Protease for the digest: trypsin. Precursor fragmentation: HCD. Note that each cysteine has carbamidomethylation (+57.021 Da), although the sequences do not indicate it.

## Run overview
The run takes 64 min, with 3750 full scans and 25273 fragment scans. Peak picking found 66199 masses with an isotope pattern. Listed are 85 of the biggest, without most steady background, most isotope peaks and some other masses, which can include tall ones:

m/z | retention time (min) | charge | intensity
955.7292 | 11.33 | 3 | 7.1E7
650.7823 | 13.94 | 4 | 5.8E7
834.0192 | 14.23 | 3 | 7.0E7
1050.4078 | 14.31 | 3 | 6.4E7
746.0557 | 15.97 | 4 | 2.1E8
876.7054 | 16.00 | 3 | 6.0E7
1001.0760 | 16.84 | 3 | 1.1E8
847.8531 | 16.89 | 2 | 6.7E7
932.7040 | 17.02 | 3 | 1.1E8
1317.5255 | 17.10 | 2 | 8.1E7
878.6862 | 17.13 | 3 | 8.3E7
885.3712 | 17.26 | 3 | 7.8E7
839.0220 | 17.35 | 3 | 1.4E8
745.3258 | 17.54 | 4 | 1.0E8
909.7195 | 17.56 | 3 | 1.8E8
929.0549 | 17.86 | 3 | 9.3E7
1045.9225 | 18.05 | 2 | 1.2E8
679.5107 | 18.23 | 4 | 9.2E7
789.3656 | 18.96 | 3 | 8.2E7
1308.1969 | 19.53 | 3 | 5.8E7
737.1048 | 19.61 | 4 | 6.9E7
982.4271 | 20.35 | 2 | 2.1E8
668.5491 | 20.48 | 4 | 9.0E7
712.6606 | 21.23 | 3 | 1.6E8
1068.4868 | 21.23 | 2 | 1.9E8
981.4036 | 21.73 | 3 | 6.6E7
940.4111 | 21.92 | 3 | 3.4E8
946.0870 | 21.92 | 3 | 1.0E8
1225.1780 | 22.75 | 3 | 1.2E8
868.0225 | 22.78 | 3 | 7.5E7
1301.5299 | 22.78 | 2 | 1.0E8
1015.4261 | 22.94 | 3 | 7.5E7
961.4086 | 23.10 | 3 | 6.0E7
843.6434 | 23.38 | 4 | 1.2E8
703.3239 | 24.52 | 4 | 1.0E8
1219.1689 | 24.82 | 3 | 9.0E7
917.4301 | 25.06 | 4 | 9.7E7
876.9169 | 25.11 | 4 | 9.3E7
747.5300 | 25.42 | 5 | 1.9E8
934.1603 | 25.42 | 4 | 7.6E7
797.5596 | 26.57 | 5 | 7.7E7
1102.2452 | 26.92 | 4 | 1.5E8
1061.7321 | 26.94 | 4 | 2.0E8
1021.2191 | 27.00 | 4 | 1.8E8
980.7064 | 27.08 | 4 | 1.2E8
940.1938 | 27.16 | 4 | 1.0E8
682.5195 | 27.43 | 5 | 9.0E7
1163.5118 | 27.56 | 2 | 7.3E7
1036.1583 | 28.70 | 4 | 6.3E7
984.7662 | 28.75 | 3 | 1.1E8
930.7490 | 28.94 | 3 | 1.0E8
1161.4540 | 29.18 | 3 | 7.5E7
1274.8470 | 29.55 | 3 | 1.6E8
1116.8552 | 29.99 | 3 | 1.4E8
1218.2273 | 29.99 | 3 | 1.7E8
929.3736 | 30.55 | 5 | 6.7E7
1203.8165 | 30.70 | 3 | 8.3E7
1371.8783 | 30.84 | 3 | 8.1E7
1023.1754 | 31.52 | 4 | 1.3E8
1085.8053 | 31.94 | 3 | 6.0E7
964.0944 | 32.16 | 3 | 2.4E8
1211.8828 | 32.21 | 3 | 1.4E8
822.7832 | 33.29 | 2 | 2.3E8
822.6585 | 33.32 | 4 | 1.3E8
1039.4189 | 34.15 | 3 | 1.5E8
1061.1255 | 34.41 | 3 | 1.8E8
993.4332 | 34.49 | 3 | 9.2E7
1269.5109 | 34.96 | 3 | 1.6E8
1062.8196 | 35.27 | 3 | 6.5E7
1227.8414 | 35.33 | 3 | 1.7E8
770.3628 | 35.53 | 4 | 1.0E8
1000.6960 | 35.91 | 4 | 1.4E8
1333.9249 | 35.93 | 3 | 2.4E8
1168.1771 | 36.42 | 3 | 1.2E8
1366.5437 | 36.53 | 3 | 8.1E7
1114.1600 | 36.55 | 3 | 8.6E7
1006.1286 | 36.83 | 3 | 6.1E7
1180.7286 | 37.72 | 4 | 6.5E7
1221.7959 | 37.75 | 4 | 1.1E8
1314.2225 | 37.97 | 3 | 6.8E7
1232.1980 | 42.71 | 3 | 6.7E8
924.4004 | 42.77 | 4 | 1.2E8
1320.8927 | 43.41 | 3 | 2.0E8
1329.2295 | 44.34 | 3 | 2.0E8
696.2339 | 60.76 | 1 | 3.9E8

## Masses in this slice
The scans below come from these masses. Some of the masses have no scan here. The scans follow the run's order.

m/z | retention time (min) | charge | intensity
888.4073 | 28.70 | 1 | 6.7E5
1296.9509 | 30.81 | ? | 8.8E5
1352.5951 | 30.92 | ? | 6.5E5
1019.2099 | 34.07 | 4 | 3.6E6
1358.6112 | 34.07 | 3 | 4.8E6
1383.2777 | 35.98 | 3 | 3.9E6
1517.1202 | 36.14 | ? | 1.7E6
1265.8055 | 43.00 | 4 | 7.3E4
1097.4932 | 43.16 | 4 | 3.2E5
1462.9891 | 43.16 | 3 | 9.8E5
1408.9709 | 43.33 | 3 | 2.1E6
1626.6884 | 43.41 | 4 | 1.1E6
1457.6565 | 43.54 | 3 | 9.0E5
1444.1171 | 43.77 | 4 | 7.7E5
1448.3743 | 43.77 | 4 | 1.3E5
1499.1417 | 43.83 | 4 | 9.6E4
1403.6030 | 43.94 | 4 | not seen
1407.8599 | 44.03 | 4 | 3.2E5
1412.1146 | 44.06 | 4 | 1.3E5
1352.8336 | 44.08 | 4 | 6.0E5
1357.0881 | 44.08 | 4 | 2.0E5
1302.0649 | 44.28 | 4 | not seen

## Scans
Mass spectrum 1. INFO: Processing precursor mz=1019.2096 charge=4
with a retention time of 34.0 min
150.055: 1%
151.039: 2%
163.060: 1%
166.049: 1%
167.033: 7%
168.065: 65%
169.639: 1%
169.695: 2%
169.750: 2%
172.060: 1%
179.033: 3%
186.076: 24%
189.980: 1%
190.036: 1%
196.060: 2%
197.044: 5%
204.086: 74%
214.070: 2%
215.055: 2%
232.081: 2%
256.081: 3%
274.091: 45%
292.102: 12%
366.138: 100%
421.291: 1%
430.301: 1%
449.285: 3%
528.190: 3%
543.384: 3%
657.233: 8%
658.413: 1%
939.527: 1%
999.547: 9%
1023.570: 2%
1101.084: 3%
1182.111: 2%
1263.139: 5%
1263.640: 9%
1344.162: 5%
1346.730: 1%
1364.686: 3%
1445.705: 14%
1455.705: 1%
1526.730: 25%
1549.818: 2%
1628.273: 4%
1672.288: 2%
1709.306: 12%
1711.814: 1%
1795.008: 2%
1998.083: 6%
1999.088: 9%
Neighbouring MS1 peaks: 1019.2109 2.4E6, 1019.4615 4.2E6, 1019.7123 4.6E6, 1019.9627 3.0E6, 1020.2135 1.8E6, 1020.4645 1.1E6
Top candidate: VVLHPN(HexNAc5Hex6NeuAc1)YSQVDIGLIK
Confidence: very likely, 90%
Explained peaks: ox HexNAc-2H2O = 168.065, ox HexNAc-H2O = 186.076, ox HexNAc = 204.086, ox NeuAc-H2O = 274.091, ox NeuAc = 292.102, ox HexHexNAc = 366.138, a4 = 421.291, y4 = 430.301, b4 = 449.285, ox Hex2HexNAc = 528.190, y5 = 543.384, ox HexHexNAcNeuAc = 657.233, y6 = 658.413, Y1^2+ = 999.547, Y2^2+ = 1101.084, Y3^2+ = 1182.111, Y4^2+ = 1263.139, Y4^2+ isotope = 1263.640, Y5^2+ = 1344.162, y12 = 1346.730, Y0 = 1795.008, Y1 = 1998.083, Y1 isotope = 1999.088

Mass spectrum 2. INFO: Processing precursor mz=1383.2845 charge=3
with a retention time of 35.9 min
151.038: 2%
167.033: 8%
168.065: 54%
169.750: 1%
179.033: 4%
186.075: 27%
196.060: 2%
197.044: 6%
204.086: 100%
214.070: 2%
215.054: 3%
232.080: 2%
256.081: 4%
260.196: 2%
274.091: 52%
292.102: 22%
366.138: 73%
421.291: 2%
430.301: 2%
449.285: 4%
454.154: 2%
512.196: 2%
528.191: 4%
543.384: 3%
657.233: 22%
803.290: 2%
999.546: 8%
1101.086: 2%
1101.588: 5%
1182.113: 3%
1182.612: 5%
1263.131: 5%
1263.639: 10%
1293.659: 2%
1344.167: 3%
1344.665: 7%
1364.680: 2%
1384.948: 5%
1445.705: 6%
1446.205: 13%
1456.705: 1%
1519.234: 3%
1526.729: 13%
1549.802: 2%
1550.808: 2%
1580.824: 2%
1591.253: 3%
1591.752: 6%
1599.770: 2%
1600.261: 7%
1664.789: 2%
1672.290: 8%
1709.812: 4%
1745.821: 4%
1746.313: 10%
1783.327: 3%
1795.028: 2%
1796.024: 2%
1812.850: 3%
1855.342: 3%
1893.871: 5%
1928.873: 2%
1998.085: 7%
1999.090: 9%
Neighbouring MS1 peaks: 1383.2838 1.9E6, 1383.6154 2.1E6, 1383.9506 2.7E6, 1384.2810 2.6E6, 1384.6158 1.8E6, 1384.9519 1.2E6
Top candidate: VVLHPN(HexNAc4Hex5Fuc1NeuAc2)YSQVDIGLIK at M+2
Confidence: very likely, 90%
Explained peaks: ox HexNAc-2H2O = 168.065, ox HexNAc-H2O = 186.075, ox HexNAc = 204.086, y2 = 260.196, ox NeuAc-H2O = 274.091, ox NeuAc = 292.102, ox HexHexNAc = 366.138, a4 = 421.291, y4 = 430.301, b4 = 449.285, ox HexHexNAcFuc = 512.196, ox Hex2HexNAc = 528.191, y5 = 543.384, ox HexHexNAcNeuAc = 657.233, Y1^2+ = 999.546, Y2^2+ = 1101.086, Y2^2+ isotope = 1101.588, Y3^2+ = 1182.113, Y3^2+ isotope = 1182.612, Y4^2+ = 1263.131, Y4^2+ isotope = 1263.639, Y5^2+ = 1344.167, Y5^2+ isotope = 1344.665, Y0 = 1795.028, Y0 isotope = 1796.024, Y1 = 1998.085, Y1 isotope = 1999.090

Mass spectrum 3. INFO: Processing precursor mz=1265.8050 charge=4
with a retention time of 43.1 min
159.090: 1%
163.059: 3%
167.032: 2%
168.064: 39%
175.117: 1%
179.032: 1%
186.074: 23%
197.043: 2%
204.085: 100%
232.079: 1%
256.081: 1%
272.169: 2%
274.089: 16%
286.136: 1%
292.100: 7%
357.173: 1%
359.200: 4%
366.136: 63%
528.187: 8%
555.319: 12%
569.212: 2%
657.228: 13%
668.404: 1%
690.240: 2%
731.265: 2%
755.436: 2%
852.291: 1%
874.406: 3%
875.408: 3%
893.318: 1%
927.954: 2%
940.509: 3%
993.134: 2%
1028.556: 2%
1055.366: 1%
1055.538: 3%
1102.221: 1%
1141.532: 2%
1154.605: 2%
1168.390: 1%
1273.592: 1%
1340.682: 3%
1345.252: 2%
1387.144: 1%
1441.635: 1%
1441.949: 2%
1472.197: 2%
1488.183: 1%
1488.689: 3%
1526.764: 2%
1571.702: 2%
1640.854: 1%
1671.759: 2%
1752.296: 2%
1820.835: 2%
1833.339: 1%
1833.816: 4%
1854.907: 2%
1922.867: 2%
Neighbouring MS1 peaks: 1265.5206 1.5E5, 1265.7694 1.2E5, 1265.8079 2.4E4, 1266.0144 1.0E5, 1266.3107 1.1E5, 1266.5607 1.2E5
Top candidate: none found

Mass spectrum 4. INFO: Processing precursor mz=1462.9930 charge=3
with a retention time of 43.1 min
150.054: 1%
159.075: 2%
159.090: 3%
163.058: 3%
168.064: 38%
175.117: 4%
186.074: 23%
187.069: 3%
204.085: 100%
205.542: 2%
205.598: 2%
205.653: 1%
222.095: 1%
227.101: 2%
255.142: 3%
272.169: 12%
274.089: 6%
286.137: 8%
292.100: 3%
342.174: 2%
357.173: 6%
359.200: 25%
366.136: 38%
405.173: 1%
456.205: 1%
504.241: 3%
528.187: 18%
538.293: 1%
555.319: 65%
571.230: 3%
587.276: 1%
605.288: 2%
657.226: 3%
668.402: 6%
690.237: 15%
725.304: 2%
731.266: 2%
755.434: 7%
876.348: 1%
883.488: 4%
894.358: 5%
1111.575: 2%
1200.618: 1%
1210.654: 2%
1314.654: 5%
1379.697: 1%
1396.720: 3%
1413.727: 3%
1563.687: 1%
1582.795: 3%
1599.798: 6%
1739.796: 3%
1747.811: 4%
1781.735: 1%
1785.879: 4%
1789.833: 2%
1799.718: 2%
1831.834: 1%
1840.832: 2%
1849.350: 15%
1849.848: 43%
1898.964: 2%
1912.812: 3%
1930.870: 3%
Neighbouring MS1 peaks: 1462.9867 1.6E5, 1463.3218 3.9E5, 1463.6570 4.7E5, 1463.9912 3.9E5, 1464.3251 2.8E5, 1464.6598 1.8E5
Top candidate: DAVAFTCEPETQDATYLWWVNNQSLPVSPR carrying about 892 Da of N-glycan of unsettled composition
Confidence: very likely, 90%
Explained peaks: a2 = 159.075, immonium W = 159.090, ox HexNAc-2H2O = 168.064, y1 = 175.117, ox HexNAc-H2O = 186.074, b2 = 187.069, ox HexNAc = 204.085, int EP = 227.101, y2-NH3 = 255.142, y2 = 272.169, b3 = 286.137, y3-NH3 = 342.174, b4 = 357.173, y3 = 359.200, ox HexHexNAc = 366.136, int PETQ = 456.205, b5 = 504.241, ox Hex2HexNAc = 528.187, y5-NH3 = 538.293, y5 = 555.319, int PETQD = 571.230, b6-H2O = 587.276, b6 = 605.288, y6 = 668.402, y7 = 755.434, b8-H2O = 876.348, y8 = 883.488, b8 = 894.358, y10 = 1111.575, y12-NH3 = 1379.697, y12 = 1396.720, y13 = 1582.795, Y0^2+ = 1747.811, b16 = 1799.718, Y1^2+ = 1849.350, Y1^2+ isotope = 1849.848, b17 = 1912.812

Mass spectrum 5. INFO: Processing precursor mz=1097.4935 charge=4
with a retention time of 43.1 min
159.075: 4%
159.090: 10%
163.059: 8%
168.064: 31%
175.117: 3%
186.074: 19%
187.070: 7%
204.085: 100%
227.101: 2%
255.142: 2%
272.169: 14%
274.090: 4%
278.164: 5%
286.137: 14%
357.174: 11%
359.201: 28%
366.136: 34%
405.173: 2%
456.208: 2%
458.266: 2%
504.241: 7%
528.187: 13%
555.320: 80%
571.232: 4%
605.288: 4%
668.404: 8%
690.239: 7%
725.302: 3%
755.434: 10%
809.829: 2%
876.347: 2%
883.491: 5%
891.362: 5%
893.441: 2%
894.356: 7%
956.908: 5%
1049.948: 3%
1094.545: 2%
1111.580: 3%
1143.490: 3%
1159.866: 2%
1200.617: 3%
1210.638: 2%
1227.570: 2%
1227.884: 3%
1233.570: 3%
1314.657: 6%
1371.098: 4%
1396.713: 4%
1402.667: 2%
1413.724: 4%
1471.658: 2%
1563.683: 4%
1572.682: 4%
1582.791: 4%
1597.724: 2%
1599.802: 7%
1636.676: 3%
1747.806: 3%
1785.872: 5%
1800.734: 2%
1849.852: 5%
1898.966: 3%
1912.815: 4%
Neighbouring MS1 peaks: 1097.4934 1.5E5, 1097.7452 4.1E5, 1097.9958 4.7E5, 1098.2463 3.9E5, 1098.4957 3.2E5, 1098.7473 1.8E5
Top candidate: none found

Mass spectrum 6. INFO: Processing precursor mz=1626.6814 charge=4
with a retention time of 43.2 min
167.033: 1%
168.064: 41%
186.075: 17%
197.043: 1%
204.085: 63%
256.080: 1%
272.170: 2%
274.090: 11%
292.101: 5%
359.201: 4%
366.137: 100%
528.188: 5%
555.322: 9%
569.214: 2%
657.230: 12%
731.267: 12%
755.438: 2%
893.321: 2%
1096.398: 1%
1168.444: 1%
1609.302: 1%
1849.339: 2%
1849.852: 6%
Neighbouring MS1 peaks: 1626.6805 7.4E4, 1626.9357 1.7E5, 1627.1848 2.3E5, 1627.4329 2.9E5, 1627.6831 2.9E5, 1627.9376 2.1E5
Top candidate: no peptide assigned

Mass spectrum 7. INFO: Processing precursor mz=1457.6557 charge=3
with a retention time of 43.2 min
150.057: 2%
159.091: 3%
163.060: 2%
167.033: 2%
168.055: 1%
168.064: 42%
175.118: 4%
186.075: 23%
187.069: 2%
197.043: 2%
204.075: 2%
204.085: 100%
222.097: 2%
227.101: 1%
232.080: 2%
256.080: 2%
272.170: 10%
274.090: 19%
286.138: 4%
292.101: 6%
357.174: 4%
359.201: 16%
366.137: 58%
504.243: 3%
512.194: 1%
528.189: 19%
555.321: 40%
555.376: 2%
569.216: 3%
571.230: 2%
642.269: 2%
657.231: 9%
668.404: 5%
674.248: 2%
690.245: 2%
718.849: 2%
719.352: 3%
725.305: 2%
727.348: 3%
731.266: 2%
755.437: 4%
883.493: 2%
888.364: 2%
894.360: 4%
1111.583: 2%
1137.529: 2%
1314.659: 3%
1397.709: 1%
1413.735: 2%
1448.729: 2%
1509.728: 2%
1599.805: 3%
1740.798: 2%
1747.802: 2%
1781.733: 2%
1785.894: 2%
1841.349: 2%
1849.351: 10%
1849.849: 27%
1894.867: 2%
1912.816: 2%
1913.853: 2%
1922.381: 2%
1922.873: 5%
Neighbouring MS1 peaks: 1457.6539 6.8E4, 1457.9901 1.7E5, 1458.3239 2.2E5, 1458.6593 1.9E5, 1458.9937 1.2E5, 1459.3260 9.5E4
Top candidate: DAVAFTCEPETQDATYLWWVNNQSLPVSPR plus an N-glycan near 876 Da; its composition is open
Confidence: very likely, 90%
Explained peaks: immonium W = 159.091, ox HexNAc-2H2O = 168.064, y1 = 175.118, ox HexNAc-H2O = 186.075, b2 = 187.069, ox HexNAc = 204.085, int EP = 227.101, y2 = 272.170, b3 = 286.138, b4 = 357.174, y3 = 359.201, ox HexHexNAc = 366.137, b5 = 504.243, ox HexHexNAcFuc = 512.194, ox Hex2HexNAc = 528.189, y5 = 555.321, int PETQD = 571.230, int PETQDA = 642.269, y6 = 668.404, y7 = 755.437, y8 = 883.493, b8 = 894.360, y10 = 1111.583, Y0^2+ = 1747.802, b16-H2O = 1781.733, Y1^2+ = 1849.351, Y1^2+ isotope = 1849.849, b17 = 1912.816, Y1+Fuc^2+ = 1922.381, Y1+Fuc^2+ isotope = 1922.873

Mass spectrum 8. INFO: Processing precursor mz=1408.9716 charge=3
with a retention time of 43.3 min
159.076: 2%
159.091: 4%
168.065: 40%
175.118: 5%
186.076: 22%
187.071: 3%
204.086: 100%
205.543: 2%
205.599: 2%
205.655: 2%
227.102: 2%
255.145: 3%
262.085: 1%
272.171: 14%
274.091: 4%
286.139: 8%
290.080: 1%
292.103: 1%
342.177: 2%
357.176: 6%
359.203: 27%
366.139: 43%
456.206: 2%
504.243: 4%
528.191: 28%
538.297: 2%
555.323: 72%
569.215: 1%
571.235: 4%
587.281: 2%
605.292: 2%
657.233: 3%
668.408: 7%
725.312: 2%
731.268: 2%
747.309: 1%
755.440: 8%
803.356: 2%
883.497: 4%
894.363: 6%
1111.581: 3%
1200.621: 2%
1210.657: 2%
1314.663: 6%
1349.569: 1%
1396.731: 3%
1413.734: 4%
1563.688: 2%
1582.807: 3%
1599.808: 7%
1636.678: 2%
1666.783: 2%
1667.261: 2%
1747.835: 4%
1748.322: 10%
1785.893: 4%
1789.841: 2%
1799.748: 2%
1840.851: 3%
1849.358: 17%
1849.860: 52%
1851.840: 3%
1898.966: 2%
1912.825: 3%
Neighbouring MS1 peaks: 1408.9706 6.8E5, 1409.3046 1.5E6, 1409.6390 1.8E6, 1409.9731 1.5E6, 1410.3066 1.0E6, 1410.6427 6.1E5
Top candidate: unknown

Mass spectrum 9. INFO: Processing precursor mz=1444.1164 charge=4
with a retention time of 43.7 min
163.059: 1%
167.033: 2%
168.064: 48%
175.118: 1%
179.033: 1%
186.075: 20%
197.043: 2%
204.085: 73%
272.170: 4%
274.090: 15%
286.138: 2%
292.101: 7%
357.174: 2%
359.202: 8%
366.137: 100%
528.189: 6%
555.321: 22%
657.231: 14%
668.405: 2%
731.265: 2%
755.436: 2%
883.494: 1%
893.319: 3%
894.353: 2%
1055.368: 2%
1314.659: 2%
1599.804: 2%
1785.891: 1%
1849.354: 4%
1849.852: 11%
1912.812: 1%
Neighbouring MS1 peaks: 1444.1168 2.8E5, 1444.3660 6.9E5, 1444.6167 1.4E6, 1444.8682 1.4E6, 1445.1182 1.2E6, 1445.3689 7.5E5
Top candidate: not identified

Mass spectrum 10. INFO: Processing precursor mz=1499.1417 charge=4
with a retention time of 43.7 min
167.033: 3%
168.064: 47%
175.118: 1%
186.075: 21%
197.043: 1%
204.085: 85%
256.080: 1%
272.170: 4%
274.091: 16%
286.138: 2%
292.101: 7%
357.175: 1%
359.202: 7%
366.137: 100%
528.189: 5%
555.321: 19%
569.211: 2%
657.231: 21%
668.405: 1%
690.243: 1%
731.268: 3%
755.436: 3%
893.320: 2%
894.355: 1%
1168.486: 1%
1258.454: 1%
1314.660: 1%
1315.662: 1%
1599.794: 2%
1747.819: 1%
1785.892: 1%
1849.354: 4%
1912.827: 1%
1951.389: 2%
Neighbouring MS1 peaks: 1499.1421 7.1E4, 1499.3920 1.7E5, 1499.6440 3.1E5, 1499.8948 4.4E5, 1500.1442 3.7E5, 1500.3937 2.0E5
Top candidate: DAVAFTCEPETQDATYLWWVNNQSLPVSPR, glycosylated (about 2499 Da of glycan, composition uncertain)
Confidence: very likely, 90%
Explained peaks: ox HexNAc-2H2O = 168.064, y1 = 175.118, ox HexNAc-H2O = 186.075, ox HexNAc = 204.085, y2 = 272.170, b3 = 286.138, b4 = 357.175, y3 = 359.202, ox HexHexNAc = 366.137, ox Hex2HexNAc = 528.189, y5 = 555.321, y6 = 668.405, y7 = 755.436, b8 = 894.355, Y0^2+ = 1747.819, Y1^2+ = 1849.354, b17 = 1912.827

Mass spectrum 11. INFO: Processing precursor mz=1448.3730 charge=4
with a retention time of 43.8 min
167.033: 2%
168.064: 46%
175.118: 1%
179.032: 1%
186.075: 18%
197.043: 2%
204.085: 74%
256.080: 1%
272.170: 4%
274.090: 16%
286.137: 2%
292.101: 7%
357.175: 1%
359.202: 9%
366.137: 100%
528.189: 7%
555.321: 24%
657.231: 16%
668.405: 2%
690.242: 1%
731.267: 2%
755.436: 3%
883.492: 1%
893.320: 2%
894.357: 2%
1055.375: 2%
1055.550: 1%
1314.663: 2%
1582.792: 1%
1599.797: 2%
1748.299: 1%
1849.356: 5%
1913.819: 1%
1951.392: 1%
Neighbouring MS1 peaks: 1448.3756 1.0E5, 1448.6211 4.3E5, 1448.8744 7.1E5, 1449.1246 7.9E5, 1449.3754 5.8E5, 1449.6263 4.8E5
Top candidate: no peptide assigned

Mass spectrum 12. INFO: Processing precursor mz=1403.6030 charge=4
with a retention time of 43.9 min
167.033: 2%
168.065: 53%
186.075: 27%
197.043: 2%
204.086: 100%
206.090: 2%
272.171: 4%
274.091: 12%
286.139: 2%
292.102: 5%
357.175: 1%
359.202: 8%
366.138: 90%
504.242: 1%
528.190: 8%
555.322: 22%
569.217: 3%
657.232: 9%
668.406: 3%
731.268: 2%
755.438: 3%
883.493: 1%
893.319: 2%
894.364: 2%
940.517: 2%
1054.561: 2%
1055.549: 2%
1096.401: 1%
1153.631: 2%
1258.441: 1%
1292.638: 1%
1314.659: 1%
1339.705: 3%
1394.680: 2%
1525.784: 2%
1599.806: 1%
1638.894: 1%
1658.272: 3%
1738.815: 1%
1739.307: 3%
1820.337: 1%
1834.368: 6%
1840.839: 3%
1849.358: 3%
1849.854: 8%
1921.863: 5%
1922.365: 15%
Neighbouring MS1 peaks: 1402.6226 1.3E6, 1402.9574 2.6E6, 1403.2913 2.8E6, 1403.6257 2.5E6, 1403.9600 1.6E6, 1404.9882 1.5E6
Top candidate: no reliable match

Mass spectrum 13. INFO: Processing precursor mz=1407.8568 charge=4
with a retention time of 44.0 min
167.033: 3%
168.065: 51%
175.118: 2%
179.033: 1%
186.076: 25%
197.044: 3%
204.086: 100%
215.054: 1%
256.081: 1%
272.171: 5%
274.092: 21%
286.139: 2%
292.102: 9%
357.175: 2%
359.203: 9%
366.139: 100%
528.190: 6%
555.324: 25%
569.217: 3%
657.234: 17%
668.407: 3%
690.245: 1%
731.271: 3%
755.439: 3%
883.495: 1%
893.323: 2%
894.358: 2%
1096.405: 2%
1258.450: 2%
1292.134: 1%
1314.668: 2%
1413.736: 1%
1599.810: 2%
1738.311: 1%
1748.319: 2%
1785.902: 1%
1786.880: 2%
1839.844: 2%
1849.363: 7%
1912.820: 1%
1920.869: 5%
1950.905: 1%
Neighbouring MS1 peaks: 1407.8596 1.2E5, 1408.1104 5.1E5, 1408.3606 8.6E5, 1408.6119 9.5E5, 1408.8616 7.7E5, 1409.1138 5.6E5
Top candidate: DAVAFTCEPETQDATYLWWVNNQSLPVSPR, glycosylated (about 2134 Da of glycan, composition uncertain)
Confidence: very likely, 90%
Explained peaks: ox HexNAc-2H2O = 168.065, y1 = 175.118, ox HexNAc-H2O = 186.076, ox HexNAc = 204.086, y2 = 272.171, b3 = 286.139, b4 = 357.175, y3 = 359.203, ox HexHexNAc = 366.139, ox Hex2HexNAc = 528.190, y5 = 555.324, y6 = 668.407, y7 = 755.439, y8 = 883.495, b8 = 894.358, y22-H2O^2+ = 1292.134, Y1^2+ = 1849.363, b17 = 1912.820, Y2^2+ = 1950.905

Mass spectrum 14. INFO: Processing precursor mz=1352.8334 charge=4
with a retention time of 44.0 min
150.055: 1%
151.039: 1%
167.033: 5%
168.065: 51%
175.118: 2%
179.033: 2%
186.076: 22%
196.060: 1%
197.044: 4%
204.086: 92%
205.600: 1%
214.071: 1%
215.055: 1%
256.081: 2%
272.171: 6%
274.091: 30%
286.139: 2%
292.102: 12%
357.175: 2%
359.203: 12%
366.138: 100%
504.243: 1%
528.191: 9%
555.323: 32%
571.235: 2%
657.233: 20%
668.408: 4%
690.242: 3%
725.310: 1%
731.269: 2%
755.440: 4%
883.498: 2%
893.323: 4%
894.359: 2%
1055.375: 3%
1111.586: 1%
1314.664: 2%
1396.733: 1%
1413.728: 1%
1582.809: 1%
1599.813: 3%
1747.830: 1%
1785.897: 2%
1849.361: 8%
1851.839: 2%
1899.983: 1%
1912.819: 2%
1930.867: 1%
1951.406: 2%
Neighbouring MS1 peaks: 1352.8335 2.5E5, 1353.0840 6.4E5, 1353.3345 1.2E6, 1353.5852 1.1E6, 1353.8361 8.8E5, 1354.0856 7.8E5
Top candidate: DAVAFTCEPETQDATYLWWVNN(HexNAc4Hex5NeuAc1)QSLPVSPR
Confidence: very likely, 90%
Explained peaks: ox HexNAc-2H2O = 168.065, y1 = 175.118, ox HexNAc-H2O = 186.076, ox HexNAc = 204.086, y2 = 272.171, ox NeuAc-H2O = 274.091, b3 = 286.139, ox NeuAc = 292.102, b4 = 357.175, y3 = 359.203, ox HexHexNAc = 366.138, b5 = 504.243, ox Hex2HexNAc = 528.191, y5 = 555.323, int PETQD = 571.235, ox HexHexNAcNeuAc = 657.233, y6 = 668.408, y7 = 755.440, y8 = 883.498, b8 = 894.359, y10 = 1111.586, y12 = 1396.733, y13 = 1582.809, Y0^2+ = 1747.830, Y1^2+ = 1849.361, b17 = 1912.819

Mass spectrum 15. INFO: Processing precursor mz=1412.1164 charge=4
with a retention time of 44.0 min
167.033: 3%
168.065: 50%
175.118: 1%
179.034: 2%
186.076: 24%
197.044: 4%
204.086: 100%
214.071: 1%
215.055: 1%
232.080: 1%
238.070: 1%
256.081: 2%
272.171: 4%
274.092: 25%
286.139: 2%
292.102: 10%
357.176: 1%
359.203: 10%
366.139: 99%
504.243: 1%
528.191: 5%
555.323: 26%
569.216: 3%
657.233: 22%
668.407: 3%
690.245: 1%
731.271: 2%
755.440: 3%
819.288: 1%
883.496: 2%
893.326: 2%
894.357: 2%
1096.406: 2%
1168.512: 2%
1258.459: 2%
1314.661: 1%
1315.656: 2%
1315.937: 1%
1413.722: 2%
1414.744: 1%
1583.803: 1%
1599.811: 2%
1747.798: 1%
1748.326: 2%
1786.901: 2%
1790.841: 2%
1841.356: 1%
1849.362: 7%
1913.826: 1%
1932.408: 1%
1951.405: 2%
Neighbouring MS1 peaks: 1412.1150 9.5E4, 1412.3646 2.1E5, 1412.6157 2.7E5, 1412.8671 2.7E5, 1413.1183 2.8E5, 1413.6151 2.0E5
Top candidate: not identified

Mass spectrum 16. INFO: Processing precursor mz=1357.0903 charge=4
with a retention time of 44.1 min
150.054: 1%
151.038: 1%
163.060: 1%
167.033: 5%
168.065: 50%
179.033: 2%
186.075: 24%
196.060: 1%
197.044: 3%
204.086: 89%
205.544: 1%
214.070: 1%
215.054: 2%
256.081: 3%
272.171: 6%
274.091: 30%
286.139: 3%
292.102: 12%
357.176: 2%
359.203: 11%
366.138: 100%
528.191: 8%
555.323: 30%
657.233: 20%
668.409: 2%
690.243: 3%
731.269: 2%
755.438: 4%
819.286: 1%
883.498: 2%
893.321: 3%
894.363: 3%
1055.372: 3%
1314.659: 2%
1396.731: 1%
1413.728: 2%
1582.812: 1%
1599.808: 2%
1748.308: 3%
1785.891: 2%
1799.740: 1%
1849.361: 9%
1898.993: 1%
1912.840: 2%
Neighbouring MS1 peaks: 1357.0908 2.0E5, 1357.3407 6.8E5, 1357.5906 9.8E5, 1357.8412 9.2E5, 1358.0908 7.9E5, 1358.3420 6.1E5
Top candidate: unknown

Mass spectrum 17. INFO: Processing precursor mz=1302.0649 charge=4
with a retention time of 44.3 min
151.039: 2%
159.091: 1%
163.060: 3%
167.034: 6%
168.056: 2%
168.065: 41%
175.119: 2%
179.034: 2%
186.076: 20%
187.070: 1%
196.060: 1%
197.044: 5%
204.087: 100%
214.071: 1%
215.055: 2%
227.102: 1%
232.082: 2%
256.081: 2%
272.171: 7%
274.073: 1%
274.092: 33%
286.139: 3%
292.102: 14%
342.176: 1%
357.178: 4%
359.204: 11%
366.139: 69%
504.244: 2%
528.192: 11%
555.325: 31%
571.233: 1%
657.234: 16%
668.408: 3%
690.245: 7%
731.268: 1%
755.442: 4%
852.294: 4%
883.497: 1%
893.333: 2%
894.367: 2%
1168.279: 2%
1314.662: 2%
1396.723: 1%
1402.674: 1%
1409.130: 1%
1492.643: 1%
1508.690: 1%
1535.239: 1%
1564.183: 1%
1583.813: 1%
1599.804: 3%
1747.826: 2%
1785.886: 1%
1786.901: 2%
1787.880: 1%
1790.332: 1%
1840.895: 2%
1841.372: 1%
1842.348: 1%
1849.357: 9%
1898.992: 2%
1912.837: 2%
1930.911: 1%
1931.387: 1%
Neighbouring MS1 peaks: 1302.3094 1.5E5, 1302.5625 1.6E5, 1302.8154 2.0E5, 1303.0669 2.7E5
Top candidate: DAVAFTCEPETQDATYLWWVNN(HexNAc3Hex5NeuAc1)QSLPVSPR
Confidence: very likely, 90%
Explained peaks: immonium W = 159.091, ox HexNAc-2H2O = 168.065, y1 = 175.119, ox HexNAc-H2O = 186.076, b2 = 187.070, ox HexNAc = 204.087, int EP = 227.102, y2 = 272.171, ox NeuAc-H2O = 274.092, b3 = 286.139, ox NeuAc = 292.102, y3-NH3 = 342.176, b4 = 357.178, y3 = 359.204, ox HexHexNAc = 366.139, b5 = 504.244, ox Hex2HexNAc = 528.192, y5 = 555.325, int PETQD = 571.233, ox HexHexNAcNeuAc = 657.234, y6 = 668.408, y7 = 755.442, y8 = 883.497, b8 = 894.367, y12 = 1396.723, Y0^2+ = 1747.826, Y1^2+ = 1849.357, b17 = 1912.837

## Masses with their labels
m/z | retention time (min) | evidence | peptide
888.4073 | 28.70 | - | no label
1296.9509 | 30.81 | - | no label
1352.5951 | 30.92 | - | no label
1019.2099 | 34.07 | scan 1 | VVLHPN(HexNAc5Hex6NeuAc1)YSQVDIGLIK
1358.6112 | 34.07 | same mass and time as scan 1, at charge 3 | VVLHPN(HexNAc5Hex6NeuAc1)YSQVDIGLIK
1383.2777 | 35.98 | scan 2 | VVLHPN(HexNAc4Hex5Fuc1NeuAc2)YSQVDIGLIK at M+2
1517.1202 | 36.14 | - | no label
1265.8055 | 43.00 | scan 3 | no label
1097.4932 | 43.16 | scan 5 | no label
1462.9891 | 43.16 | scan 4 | DAVAFTCEPETQDATYLWWVNNQSLPVSPR, glycosylated (about 892 Da of glycan, composition uncertain)
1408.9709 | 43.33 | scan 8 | no label
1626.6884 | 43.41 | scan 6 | no label
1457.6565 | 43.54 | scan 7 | DAVAFTCEPETQDATYLWWVNNQSLPVSPR carrying about 876 Da of N-glycan of unsettled composition
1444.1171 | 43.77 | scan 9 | no label
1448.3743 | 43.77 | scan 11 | no label
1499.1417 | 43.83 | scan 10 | DAVAFTCEPETQDATYLWWVNNQSLPVSPR, glycosylated (about 2499 Da of glycan, composition uncertain)
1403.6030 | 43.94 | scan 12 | no label
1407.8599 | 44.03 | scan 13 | DAVAFTCEPETQDATYLWWVNNQSLPVSPR carrying about 2134 Da of N-glycan of unsettled composition
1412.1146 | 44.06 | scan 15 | no label
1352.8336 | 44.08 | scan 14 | DAVAFTCEPETQDATYLWWVNN(HexNAc4Hex5NeuAc1)QSLPVSPR
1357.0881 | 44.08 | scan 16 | no label
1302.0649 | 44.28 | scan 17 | DAVAFTCEPETQDATYLWWVNN(HexNAc3Hex5NeuAc1)QSLPVSPR